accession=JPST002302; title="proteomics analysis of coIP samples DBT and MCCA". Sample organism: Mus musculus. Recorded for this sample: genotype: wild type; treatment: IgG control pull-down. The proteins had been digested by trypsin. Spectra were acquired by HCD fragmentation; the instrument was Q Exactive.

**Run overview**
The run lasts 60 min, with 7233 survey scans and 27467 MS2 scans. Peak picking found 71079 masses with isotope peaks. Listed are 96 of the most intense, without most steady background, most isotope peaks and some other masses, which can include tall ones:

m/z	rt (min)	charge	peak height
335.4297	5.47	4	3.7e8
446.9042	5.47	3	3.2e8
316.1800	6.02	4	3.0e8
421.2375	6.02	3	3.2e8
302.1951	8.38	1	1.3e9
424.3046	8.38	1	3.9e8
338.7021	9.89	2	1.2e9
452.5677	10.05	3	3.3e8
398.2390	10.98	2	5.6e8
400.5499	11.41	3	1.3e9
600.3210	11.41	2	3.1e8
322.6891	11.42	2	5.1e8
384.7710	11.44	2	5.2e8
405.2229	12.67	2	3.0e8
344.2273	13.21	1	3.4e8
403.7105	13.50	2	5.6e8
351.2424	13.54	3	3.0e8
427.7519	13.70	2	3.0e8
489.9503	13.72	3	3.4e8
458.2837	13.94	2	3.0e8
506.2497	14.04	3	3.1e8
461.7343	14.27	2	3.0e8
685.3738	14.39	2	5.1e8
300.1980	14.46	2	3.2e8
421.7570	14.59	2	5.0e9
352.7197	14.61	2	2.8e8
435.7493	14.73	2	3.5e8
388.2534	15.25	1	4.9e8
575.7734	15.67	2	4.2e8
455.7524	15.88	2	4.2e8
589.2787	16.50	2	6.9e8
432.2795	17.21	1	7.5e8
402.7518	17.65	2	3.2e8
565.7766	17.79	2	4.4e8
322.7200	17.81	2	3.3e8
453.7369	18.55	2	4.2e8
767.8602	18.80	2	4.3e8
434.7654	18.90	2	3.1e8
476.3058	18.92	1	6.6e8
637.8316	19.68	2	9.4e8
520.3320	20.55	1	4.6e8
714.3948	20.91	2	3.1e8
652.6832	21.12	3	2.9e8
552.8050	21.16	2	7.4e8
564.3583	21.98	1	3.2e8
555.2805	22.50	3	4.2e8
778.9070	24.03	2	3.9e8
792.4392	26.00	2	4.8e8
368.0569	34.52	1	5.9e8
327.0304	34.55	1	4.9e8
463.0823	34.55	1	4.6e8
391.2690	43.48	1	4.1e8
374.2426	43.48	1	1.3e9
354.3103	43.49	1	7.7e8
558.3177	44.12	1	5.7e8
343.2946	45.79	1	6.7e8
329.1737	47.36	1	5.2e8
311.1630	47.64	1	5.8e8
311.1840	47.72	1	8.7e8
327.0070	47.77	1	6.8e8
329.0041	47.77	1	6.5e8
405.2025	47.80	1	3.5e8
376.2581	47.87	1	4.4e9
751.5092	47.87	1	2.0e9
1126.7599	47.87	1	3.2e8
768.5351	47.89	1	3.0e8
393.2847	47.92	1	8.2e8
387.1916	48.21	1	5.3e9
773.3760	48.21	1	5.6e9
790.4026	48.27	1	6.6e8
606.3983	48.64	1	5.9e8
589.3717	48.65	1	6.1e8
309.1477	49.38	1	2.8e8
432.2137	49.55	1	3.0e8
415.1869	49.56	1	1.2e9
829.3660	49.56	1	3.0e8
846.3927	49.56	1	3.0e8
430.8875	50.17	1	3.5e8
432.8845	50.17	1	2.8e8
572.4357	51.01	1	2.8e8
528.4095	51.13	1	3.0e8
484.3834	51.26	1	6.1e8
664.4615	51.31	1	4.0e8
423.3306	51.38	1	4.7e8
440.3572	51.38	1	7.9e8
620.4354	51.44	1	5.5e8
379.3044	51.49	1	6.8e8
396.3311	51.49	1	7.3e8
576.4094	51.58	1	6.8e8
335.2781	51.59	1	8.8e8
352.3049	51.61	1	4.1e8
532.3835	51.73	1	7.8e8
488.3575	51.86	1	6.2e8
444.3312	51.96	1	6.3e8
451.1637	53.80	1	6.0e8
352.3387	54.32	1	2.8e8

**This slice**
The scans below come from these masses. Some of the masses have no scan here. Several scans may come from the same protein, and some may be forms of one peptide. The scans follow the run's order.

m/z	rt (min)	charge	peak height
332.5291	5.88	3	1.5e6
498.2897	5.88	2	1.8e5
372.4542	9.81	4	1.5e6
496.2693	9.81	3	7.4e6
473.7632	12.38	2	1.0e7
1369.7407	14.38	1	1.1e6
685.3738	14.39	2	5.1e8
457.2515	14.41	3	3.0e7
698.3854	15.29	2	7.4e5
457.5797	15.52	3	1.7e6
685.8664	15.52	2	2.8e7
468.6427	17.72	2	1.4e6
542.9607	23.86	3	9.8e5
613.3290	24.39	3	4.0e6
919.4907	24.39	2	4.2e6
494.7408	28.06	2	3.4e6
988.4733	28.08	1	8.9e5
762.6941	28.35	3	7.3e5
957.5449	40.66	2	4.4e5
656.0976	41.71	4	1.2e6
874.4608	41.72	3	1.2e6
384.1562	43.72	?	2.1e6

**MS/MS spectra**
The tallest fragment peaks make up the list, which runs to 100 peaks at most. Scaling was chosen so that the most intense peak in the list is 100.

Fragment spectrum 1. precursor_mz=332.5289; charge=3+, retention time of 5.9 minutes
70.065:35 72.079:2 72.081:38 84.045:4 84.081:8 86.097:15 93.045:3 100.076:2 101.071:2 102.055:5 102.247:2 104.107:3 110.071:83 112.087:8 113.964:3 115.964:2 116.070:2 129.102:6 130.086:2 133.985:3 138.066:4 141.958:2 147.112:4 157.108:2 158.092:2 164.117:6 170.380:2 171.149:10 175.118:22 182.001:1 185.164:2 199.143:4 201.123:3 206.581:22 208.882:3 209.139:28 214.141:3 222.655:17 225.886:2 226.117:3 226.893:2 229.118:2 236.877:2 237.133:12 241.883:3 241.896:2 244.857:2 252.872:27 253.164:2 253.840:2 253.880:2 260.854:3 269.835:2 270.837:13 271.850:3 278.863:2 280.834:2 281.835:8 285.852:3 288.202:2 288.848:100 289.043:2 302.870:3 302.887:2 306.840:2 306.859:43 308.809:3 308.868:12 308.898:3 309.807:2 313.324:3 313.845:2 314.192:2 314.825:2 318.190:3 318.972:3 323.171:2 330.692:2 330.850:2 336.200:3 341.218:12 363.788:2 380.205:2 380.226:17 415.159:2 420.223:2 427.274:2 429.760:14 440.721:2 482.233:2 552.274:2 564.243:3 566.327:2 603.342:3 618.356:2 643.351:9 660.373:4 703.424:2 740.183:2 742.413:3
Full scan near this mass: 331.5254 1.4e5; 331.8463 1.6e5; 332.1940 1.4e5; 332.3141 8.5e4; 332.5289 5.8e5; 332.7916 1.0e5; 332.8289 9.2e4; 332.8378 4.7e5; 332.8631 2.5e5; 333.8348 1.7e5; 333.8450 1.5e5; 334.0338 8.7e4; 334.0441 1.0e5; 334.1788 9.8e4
Assignments: 175.118 = y1, 222.655 = y3^2, 660.373 = y5, 330.692 = y5^2, 380.226 = y6^2, 429.760 = y7^2, 237.133 = b2, 336.200 = b3, 552.274 = b5, 157.108 = y1-18, 158.092 = y1-17, 314.192 = y2-17, 427.274 = y3-17, 214.141 = y3-17^2, 643.351 = y5-17, 742.413 = y6-17, 318.190 = b3-18, 209.139 = a2, 72.081 = V immonium, 84.045 = E-18 immonium, 86.097 = L/I immonium, 102.055 = E immonium, 110.071 = H immonium, 112.087 = R-17 immonium
First choice: HVVSEIRR
Match confidence: confident, 98%
Protein: Galactokinase (Galk1, Q9R0N0)

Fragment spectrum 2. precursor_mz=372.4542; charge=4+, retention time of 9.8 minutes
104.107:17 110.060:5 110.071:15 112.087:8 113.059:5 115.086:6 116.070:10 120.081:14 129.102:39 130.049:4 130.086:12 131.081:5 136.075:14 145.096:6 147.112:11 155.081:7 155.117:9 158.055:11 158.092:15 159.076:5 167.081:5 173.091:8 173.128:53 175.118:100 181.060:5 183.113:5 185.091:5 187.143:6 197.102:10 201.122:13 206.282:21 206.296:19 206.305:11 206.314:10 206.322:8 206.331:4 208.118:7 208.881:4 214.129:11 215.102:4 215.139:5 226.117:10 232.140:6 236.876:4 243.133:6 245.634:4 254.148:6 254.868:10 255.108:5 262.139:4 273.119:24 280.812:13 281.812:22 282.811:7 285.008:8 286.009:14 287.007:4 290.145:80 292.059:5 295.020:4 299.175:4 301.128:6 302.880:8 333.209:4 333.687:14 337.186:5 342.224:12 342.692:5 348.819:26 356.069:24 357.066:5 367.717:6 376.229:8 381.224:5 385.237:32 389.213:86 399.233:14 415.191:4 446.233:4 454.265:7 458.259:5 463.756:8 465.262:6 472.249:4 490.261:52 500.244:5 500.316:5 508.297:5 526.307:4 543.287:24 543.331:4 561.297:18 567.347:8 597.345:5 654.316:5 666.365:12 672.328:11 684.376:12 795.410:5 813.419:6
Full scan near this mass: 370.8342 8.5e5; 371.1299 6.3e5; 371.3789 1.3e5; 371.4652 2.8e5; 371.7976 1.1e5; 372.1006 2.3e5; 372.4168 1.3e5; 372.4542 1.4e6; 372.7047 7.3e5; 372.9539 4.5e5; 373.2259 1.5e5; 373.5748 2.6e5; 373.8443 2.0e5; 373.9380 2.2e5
Assignments: 175.118 = y1, 290.145 = y2, 389.213 = y3, 490.261 = y4, 245.634 = y4^2, 561.297 = y5, 214.129 = b2, 342.224 = b3, 526.307 = b5, 597.345 = b6, 299.175 = b6^2, 684.376 = b7, 342.692 = b7^2, 399.233 = b8^2, 463.756 = b9^2, 158.092 = y1-17, 273.119 = y2-17, 472.249 = y4-18, 543.287 = y5-18, 672.328 = y6-18, 197.102 = b2-17, 508.297 = b5-18, 666.365 = b7-18, 333.687 = b7-18^2, 131.081 = internal SA-28, 145.096 = internal AT-28, 155.081 = internal AT-18, 159.076 = internal SA, 167.081 = internal PS-18, 173.091 = internal AT, 173.128 = internal SL-28, 183.113 = internal SL-18, 185.091 = internal PS, 201.122 = internal SL, 215.102 = internal VD, 215.139 = internal LE-28, 243.133 = internal LE, 112.087 = R-17 immonium
First choice: GRKPSASLEATVDR
Match confidence: confident, 99%
Protein: Small ribosomal subunit protein mS31 (Mrps31, Q61733)

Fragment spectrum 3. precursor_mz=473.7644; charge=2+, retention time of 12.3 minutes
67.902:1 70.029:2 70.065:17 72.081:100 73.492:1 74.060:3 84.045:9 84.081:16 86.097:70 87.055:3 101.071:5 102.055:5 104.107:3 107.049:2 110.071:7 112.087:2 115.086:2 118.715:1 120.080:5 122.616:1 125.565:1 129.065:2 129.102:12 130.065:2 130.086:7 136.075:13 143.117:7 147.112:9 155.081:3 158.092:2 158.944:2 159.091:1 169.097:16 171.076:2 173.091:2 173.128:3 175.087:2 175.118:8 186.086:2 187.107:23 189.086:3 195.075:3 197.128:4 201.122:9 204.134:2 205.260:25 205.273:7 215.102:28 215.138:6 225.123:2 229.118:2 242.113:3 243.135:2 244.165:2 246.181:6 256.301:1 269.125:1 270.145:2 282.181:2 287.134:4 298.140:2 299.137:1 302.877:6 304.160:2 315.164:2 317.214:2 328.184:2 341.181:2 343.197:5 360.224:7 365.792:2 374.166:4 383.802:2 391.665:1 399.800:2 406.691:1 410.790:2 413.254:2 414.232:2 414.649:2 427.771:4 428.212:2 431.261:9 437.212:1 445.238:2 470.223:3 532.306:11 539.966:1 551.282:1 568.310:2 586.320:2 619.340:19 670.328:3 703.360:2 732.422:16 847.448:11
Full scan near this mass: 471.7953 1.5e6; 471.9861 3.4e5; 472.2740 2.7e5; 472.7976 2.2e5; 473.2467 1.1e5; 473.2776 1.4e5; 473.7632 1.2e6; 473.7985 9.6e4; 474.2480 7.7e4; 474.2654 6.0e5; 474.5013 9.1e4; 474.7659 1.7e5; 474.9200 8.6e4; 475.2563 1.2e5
Assignments: 147.112 = y1, 246.181 = y2, 360.224 = y3, 431.261 = y4, 532.306 = y5, 619.340 = y6, 732.422 = y7, 847.448 = y8, 215.102 = b2, 328.184 = b3, 129.102 = y1-18, 130.086 = y1-17, 343.197 = y3-17, 414.232 = y4-17, 187.107 = a2, 155.081 = internal TA-18, 158.092 = internal AN-28, 171.076 = internal ST-18, 173.091 = internal TA, 173.128 = internal LS-28, 186.086 = internal AN, 189.086 = internal ST, 201.122 = internal LS, 229.118 = internal DL, 269.125 = internal TAN-18, 287.134 = internal TAN, 374.166 = internal STAN, 72.081 = V immonium, 74.060 = T immonium, 84.081 = K-17 immonium, 86.097 = L/I immonium, 87.055 = N immonium
First choice: VDLSTANVK
Match confidence: confident, 99%
Protein: Small ribosomal subunit protein mS31 (Mrps31, Q61733)

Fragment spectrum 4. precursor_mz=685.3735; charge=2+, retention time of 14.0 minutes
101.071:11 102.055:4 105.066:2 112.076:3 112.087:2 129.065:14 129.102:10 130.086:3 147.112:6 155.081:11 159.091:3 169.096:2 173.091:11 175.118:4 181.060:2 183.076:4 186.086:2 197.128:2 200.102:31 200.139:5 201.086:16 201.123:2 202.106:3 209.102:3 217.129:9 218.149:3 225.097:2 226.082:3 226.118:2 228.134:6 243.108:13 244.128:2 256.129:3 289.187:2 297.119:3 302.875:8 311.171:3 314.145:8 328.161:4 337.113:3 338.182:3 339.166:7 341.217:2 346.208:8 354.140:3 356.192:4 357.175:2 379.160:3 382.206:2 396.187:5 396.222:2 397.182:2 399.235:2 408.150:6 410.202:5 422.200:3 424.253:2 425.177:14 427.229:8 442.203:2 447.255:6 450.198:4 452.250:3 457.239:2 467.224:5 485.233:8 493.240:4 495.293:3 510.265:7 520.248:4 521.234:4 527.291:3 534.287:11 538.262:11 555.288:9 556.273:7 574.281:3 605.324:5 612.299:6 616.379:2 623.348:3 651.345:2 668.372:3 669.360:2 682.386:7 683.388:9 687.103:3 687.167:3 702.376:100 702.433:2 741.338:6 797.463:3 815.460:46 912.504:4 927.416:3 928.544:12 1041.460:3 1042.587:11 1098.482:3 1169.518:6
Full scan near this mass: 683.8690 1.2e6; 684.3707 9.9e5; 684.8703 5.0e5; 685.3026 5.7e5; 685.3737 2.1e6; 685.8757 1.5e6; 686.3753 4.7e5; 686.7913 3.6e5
Assignments: 147.112 = y1, 218.149 = y2, 289.187 = y3, 346.208 = y4, 447.255 = y5, 534.287 = y6, 605.324 = y7, 702.376 = y8, 815.460 = y9, 928.544 = y10, 1042.587 = y11, 129.065 = b2, 200.102 = b3, 328.161 = b4, 442.203 = b5, 555.288 = b6, 668.372 = b7, 129.102 = y1-18, 130.086 = y1-17, 200.139 = y2-18, 201.123 = y2-17, 425.177 = b5-17, 538.262 = b6-17, 651.345 = b7-17, 101.071 = a2, 527.291 = a6, 169.096 = internal PA, 228.134 = internal NI, 243.108 = internal QN, 256.129 = internal PAS, 314.145 = internal AQN, 341.217 = internal NII, 356.192 = internal QNI, 357.175 = internal PAST, 427.229 = internal AQNI, 485.233 = internal PASTGA
First choice: GAAQNIIPASTGAAK
Match confidence: confident, 99%
Protein: Glyceraldehyde-3-phosphate dehydrogenase (Gapdh, P16858)

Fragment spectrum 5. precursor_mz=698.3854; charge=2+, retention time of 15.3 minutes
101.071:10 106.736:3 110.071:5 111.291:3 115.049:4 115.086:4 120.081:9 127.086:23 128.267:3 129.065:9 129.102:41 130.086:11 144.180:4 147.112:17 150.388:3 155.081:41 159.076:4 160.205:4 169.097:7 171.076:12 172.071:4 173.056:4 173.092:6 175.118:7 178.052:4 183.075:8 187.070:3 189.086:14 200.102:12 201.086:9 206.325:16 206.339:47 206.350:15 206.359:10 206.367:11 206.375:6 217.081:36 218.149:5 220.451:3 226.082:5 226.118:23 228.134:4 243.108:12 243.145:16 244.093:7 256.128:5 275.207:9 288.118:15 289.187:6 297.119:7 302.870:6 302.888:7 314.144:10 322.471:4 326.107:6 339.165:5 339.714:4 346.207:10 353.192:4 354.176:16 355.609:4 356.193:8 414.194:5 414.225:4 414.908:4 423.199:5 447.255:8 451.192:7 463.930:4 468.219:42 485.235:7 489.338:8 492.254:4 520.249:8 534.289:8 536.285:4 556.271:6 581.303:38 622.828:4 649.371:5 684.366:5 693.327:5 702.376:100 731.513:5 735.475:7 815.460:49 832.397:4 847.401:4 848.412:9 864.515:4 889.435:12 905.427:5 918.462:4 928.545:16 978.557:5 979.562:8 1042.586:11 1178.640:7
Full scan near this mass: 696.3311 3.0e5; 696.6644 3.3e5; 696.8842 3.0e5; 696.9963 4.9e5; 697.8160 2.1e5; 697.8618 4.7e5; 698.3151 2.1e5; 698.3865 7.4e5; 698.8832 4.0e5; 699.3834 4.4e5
Against scan 4, the neutral mass is about 26.02 Da heavier. Recurring here: that scan's y3, y4, y5, y6, y8, y9, y10 and y11. Shifted by that mass: scan 4's b4 to 354.176, b5 to 468.219, b6 to 581.303.
Assignments: 147.112 = y1, 218.149 = y2, 289.187 = y3, 346.207 = y4, 447.255 = y5, 534.289 = y6, 702.376 = y8, 815.460 = y9, 928.545 = y10, 1042.586 = y11, 155.081 = b2, 226.118 = b3, 354.176 = b4, 468.219 = b5, 581.303 = b6, 129.102 = y1-18, 130.086 = y1-17, 684.366 = y8-18, 451.192 = b5-17, 127.086 = a2, 129.065 = internal GA, 159.076 = internal AS, 169.097 = internal PA, 171.076 = internal ST-18, 189.086 = internal ST, 200.102 = internal AQ, 228.134 = internal NI, 243.108 = internal QN, 256.128 = internal PAS, 314.144 = internal AQN, 356.193 = internal QNI, 414.194 = internal PASTG, 485.235 = internal PASTGA, 101.071 = Q immonium
First choice: [+26.0157]-GAAQNIIPASTGAAK
Match confidence: probable, 90%
Protein: Glyceraldehyde-3-phosphate dehydrogenase (Gapdh, P16858)

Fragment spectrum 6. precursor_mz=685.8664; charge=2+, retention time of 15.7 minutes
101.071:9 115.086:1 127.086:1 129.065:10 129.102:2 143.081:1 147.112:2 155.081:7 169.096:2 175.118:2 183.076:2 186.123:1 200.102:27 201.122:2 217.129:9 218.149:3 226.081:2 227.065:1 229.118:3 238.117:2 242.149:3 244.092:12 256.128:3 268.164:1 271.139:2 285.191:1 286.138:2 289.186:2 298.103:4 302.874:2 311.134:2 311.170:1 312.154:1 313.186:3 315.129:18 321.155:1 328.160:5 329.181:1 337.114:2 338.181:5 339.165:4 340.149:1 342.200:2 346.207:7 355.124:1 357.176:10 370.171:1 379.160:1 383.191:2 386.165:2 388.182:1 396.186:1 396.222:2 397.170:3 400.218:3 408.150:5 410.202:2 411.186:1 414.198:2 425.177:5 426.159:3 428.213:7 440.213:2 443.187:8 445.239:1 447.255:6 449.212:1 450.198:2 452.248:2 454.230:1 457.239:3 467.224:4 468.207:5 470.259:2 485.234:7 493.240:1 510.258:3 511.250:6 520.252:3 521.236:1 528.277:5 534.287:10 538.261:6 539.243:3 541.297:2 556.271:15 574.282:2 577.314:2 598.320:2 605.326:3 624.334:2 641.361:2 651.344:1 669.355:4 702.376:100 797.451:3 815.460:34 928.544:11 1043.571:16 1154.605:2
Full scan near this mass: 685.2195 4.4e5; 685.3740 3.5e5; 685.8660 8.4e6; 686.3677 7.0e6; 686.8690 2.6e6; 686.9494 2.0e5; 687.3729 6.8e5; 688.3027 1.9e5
Against scan 4, the neutral mass is about 0.99 Da heavier. Recurring here: that scan's y3, y4, y5, y6, y7, y8, y9 and y10. Moved by the same mass: scan 4's b5 to 443.187, b6 to 556.271, b7 to 669.355, y11 to 1043.571.
Assignments: 147.112 = y1, 218.149 = y2, 289.186 = y3, 346.207 = y4, 447.255 = y5, 534.287 = y6, 605.326 = y7, 702.376 = y8, 815.460 = y9, 928.544 = y10, 1043.571 = y11, 129.065 = b2, 200.102 = b3, 328.160 = b4, 443.187 = b5, 556.271 = b6, 669.355 = b7, 129.102 = y1-18, 201.122 = y2-17, 329.181 = y4-17, 797.451 = y9-18, 1154.605 = y12-17, 577.314 = y12-18^2, 311.134 = b4-17, 425.177 = b5-18, 426.159 = b5-17, 538.261 = b6-18, 539.243 = b6-17, 651.344 = b7-18, 101.071 = a2, 528.277 = a6, 641.361 = a7, 115.086 = internal AA-28, 143.081 = internal AA, 169.096 = internal PA, 229.118 = internal N[+0.9840]I, 238.117 = internal PAS-18, 244.092 = internal QN[+0.9840], 256.128 = internal PAS, 271.139 = internal AAQ, 315.129 = internal AQN[+0.9840], 342.200 = internal N[+0.9840]II, 357.176 = internal QN[+0.9840]I, 386.165 = internal AAQN[+0.9840], 414.198 = internal PASTG, 428.213 = internal AQN[+0.9840]I, 470.259 = internal QN[+0.9840]II, 485.234 = internal PASTGA
First choice: GAAQN[+0.9840]IIPASTGAAK
Match confidence: confident, 99%
Protein: Glyceraldehyde-3-phosphate dehydrogenase (Gapdh, P16858)

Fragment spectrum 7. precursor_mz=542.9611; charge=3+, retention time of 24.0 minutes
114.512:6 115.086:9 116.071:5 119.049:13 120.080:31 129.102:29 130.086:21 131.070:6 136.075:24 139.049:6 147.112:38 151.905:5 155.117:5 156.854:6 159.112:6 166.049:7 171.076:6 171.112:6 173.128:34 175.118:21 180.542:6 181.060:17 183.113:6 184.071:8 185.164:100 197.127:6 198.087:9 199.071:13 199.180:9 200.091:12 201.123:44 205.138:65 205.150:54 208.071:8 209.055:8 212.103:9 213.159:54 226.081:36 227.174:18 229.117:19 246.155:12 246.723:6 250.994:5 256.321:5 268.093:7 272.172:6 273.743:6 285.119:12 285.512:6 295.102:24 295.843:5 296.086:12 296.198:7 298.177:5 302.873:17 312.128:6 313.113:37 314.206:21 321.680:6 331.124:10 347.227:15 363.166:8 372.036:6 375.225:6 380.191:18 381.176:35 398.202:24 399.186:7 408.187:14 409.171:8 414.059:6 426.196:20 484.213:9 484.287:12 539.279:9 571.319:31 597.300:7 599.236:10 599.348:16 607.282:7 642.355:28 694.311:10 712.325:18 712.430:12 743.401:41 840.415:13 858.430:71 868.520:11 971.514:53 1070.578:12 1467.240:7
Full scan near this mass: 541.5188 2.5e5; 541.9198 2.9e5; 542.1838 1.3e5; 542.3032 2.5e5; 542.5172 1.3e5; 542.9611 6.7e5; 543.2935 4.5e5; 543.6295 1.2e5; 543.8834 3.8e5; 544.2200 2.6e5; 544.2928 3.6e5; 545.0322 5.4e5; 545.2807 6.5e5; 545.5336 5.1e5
Assignments: 147.112 = y1, 347.227 = y3, 484.287 = y4, 571.319 = y5, 642.355 = y6, 321.680 = y6^2, 743.401 = y7, 858.430 = y8, 971.514 = y9, 1070.578 = y10, 331.124 = b3, 129.102 = y1-18, 130.086 = y1-17, 840.415 = y8-18, 226.081 = b2-18, 313.113 = b3-18, 426.196 = b4-18, 539.279 = b5-18, 296.198 = internal SLL-18, 312.128 = internal SHS, 314.206 = internal SLL
First choice: ENSLLVLDTASHSIK
Match confidence: confident, 99%
Protein: E3 ubiquitin-protein ligase NHLRC1 (Nhlrc1, Q8BR37)

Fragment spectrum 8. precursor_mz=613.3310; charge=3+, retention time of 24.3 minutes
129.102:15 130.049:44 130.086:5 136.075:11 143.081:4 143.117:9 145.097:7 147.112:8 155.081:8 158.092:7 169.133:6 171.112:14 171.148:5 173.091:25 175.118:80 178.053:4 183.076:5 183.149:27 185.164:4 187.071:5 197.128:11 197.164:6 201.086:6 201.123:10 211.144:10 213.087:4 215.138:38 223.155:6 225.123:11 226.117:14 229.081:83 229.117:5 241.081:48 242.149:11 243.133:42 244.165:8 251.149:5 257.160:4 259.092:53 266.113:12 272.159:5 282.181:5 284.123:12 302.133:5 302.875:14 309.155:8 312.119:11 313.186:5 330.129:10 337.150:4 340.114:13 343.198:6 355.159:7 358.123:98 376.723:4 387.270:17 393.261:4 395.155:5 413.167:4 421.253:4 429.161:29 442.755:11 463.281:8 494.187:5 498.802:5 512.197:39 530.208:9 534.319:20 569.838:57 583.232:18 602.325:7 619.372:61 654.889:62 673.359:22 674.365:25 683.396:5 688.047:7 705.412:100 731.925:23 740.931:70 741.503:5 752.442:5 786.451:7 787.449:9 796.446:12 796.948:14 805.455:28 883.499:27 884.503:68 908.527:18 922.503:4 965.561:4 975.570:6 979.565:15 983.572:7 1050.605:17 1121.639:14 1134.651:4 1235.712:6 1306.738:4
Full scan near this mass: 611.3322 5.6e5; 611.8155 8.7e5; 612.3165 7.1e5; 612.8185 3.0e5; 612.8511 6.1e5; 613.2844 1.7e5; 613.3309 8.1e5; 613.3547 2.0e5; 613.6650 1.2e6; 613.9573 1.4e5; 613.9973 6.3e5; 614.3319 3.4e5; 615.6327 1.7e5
Assignments: 175.118 = y1, 387.270 = y3, 463.281 = y8^2, 498.802 = y9^2, 534.319 = y10^2, 569.838 = y11^2, 619.372 = y12^2, 654.889 = y13^2, 705.412 = y14^2, 740.931 = y15^2, 805.455 = y16^2, 229.081 = b2, 358.123 = b3, 429.161 = b4, 530.208 = b5, 158.092 = y1-17, 257.160 = y2-17, 752.442 = y6-17, 376.723 = y6-17^2, 908.527 = y8-17, 979.565 = y9-17, 1050.605 = y10-17, 1121.639 = y11-17, 731.925 = y15-18^2, 796.446 = y16-18^2, 340.114 = b3-18, 512.197 = b5-18, 583.232 = b6-18, 201.086 = a2, 330.129 = a3, 143.081 = internal AA, 143.117 = internal AV-28, 145.097 = internal AT-28, 155.081 = internal AT-18, 171.112 = internal AV, 173.091 = internal AT, 215.138 = internal EL-28, 225.123 = internal EL-18, 241.081 = internal EE-18, 242.149 = internal AVA, 243.133 = internal EL, 259.092 = internal EE, 272.159 = internal TAV, 284.123 = internal EAT-18, 302.133 = internal EAT, 313.186 = internal AVAA, 343.198 = internal ATAV, 796.948 = y16-18^2 iso1
First choice: [+42.0106]-GEEATAVAAAGVRPELVR
Match confidence: confident, 99%
Protein: E3 ubiquitin-protein ligase NHLRC1 (Nhlrc1, Q8BR37)

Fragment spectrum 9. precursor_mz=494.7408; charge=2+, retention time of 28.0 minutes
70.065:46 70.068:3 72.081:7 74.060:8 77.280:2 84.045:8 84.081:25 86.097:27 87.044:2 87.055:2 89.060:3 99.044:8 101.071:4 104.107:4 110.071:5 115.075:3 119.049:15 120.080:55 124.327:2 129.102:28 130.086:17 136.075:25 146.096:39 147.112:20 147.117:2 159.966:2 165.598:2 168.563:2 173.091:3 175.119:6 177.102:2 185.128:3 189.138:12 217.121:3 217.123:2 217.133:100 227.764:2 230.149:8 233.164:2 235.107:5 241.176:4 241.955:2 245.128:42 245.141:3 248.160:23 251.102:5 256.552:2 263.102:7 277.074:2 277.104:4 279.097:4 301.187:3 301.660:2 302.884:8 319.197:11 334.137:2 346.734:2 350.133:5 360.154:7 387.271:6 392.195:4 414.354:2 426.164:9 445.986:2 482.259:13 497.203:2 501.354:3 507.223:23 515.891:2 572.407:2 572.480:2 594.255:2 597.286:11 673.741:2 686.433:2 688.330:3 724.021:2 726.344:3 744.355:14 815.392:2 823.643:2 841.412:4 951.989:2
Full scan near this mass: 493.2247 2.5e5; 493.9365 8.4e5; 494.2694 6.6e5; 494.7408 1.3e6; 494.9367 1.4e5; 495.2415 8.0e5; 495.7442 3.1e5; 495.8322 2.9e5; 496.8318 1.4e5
Assignments: 147.112 = y1, 248.160 = y2, 319.197 = y3, 482.259 = y4, 597.286 = y5, 744.355 = y6, 815.392 = y7, 245.128 = b2, 392.195 = b3, 507.223 = b4, 129.102 = y1-18, 130.086 = y1-17, 230.149 = y2-18, 301.187 = y3-18, 726.344 = y6-18, 146.096 = a1, 217.133 = a2, 173.091 = internal AT, 235.107 = internal YA, 251.102 = internal DY-28, 263.102 = internal FD, 279.097 = internal DY, 334.137 = internal AFD, 350.133 = internal DYA, 426.164 = internal FDY, 497.203 = internal AFDY, 74.060 = T immonium, 84.081 = K-17 immonium, 120.080 = F immonium, 136.075 = Y immonium
First choice: [+26.0157]-FAFDYATK
Match confidence: probable, 90%
Protein: Isocitrate dehydrogenase [NAD] subunit, mitochondrial (Idh3b, Q91VA7)

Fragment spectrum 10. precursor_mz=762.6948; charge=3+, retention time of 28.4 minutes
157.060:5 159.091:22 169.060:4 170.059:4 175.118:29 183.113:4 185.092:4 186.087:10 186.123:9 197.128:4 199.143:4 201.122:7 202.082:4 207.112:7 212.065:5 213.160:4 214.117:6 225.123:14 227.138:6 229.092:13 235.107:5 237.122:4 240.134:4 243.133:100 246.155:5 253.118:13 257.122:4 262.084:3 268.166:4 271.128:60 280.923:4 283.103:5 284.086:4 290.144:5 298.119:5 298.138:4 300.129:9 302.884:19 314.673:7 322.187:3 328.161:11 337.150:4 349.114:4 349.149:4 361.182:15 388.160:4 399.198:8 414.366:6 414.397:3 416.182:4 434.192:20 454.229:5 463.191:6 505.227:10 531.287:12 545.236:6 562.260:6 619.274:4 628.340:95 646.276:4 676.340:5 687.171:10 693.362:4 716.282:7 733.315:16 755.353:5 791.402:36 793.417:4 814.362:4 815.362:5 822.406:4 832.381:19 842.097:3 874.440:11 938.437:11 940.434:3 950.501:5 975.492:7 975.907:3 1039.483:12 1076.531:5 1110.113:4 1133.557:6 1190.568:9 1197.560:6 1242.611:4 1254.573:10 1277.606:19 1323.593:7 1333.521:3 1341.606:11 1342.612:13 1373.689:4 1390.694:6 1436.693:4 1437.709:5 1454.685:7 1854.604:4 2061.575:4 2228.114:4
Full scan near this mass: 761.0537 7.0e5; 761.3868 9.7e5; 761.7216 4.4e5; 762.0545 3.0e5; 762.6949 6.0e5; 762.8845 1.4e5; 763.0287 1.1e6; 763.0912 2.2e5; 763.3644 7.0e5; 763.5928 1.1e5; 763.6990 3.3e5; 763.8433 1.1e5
Assignments: 175.118 = y1, 290.144 = y2, 361.182 = y3, 531.287 = y5, 628.340 = y6, 314.673 = y6^2, 791.402 = y7, 938.437 = y8, 1039.483 = y9, 1197.560 = y11, 1254.573 = y12, 1341.606 = y13, 1454.685 = y14, 271.128 = b2, 434.192 = b3, 505.227 = b4, 619.274 = b5, 733.315 = b6, 832.381 = b7, 874.440 = y8-64, 975.492 = y9-64, 1076.531 = y10-64, 562.260 = y10-17^2, 1133.557 = y11-64, 1277.606 = y13-64, 1323.593 = y13-18, 1390.694 = y14-64, 253.118 = b2-18, 416.182 = b3-18, 716.282 = b6-17, 815.362 = b7-17, 243.133 = a2, 183.113 = internal LS-18, 186.087 = internal AN, 186.123 = internal NV-28, 201.122 = internal LS, 202.082 = internal SGG, 207.112 = internal YA-28, 213.160 = internal VL, 214.117 = internal NV, 229.092 = internal NN, 235.107 = internal YA, 268.166 = internal PGI, 300.129 = internal ANN, 328.161 = internal NNV, 349.149 = internal YAN, 399.198 = internal ANNV, 454.229 = internal PGIAD, 463.191 = internal YANN, 1342.612 = y13 iso1
First choice: [+42.0106]-DLYANNVLSGGTTM[+15.9949]YPGIADR
Match confidence: likely, 75%
Other candidates: something unlisted, unlikely, 25%
Protein: Actin, aortic smooth muscle (Acta2, P62737) (or a close relative), if the peptide is right

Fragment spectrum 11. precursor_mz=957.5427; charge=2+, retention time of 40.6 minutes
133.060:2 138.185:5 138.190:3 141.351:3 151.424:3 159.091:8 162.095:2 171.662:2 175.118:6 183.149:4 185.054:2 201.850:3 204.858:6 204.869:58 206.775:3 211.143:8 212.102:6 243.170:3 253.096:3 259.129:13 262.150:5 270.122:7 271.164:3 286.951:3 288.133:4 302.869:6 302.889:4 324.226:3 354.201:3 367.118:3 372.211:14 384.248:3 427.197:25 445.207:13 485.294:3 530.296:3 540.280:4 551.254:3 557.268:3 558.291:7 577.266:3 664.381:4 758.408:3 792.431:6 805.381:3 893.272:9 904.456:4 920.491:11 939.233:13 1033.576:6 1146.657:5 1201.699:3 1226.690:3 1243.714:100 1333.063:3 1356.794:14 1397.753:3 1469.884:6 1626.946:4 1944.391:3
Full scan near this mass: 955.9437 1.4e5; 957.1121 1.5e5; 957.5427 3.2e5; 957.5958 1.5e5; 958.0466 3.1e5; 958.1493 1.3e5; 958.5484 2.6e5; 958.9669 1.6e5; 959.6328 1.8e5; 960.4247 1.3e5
Assignments: nothing assigned
First choice: none found

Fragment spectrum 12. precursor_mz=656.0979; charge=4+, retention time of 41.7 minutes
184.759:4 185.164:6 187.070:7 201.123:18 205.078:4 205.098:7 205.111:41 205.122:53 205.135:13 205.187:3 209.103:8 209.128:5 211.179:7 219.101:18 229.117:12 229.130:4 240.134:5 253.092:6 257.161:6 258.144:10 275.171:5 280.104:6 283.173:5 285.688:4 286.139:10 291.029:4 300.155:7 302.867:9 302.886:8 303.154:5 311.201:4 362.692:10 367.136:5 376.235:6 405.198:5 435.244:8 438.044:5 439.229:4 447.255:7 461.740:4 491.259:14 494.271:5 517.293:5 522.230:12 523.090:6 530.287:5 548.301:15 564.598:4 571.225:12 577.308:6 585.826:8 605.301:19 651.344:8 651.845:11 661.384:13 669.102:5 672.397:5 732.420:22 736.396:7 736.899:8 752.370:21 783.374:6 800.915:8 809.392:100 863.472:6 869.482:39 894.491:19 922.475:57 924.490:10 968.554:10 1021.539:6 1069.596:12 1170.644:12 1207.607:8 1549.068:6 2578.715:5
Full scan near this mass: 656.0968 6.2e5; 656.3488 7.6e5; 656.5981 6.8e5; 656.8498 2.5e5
Assignments: 275.171 = y2, 447.255 = y4, 548.301 = y5, 661.384 = y6, 732.420 = y7, 869.482 = y8, 435.244 = y8^2, 968.554 = y9, 1069.596 = y10, 1170.644 = y11, 585.826 = y11^2, 651.344 = y12^2, 736.396 = y14^2, 800.915 = y15^2, 376.235 = b3, 491.259 = b4, 605.301 = b5, 303.154 = b5^2, 752.370 = b6, 809.392 = b7, 405.198 = b7^2, 922.475 = b8, 461.740 = b8^2, 1021.539 = b9, 1207.607 = b11, 257.161 = y2-18, 258.144 = y2-17, 530.287 = y5-18, 577.308 = y11-17^2, 211.179 = a2, 651.845 = precursor-17^4, 187.070 = internal EG, 201.123 = internal TV, 205.098 = internal FG, 209.103 = internal HA, 229.117 = internal VE, 253.092 = internal HD, 286.139 = internal VEG, 300.155 = internal EGL, 367.136 = internal HDN, 439.229 = internal TTVH, 736.899 = y14^2 iso1
First choice: [+26.0157]-VIHDNFGIVEGLMTTVHAITATQK
Match confidence: probable, 85%
Other candidates: something unlisted, unlikely, 15%
Protein: Glyceraldehyde-3-phosphate dehydrogenase (Gapdh, P16858)

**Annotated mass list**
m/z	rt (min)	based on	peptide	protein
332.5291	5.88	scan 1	HVVSEIRR	Galk1
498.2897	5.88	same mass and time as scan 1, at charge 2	HVVSEIRR	Galk1
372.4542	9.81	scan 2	GRKPSASLEATVDR	Mrps31
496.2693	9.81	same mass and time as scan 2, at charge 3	GRKPSASLEATVDR	Mrps31
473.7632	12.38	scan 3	VDLSTANVK	Mrps31
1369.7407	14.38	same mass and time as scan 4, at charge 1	GAAQNIIPASTGAAK	Gapdh
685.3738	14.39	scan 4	GAAQNIIPASTGAAK	Gapdh
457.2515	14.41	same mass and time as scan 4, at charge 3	GAAQNIIPASTGAAK	Gapdh
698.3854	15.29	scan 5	[+26.0157]-GAAQNIIPASTGAAK	Gapdh
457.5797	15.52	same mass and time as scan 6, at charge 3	GAAQN[+0.9840]IIPASTGAAK	Gapdh
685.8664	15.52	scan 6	GAAQN[+0.9840]IIPASTGAAK	Gapdh
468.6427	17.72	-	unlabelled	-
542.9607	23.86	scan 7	ENSLLVLDTASHSIK	Nhlrc1
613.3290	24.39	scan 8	[+42.0106]-GEEATAVAAAGVRPELVR	Nhlrc1
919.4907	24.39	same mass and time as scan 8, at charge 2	[+42.0106]-GEEATAVAAAGVRPELVR	Nhlrc1
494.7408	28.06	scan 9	[+26.0157]-FAFDYATK	Idh3b
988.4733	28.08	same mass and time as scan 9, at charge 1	[+26.0157]-FAFDYATK	Idh3b
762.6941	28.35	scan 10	[+42.0106]-DLYANNVLSGGTTM[+15.9949]YPGIADR (uncertain)	Acta2 (or a close relative), if the peptide is right
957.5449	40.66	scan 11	unlabelled	-
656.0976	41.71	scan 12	[+26.0157]-VIHDNFGIVEGLMTTVHAITATQK	Gapdh
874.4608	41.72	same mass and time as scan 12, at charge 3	[+26.0157]-VIHDNFGIVEGLMTTVHAITATQK	Gapdh
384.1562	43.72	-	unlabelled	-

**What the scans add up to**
- Scans 2 and 3: 2 peptides of Small ribosomal subunit protein mS31 (Mrps31, Q61733). These scans cover residues 97-105 and 111-124 of its 384 residues.
- Scans 4, 5, 6 and 12: 2 peptides of Glyceraldehyde-3-phosphate dehydrogenase (Gapdh, P16858). These scans cover residues 161-184 and 199-213 of its 333 residues.
- Scans 7 and 8: 2 peptides of E3 ubiquitin-protein ligase NHLRC1 (Nhlrc1, Q8BR37). These scans cover residues 2-19 and 377-391 of its 401 residues.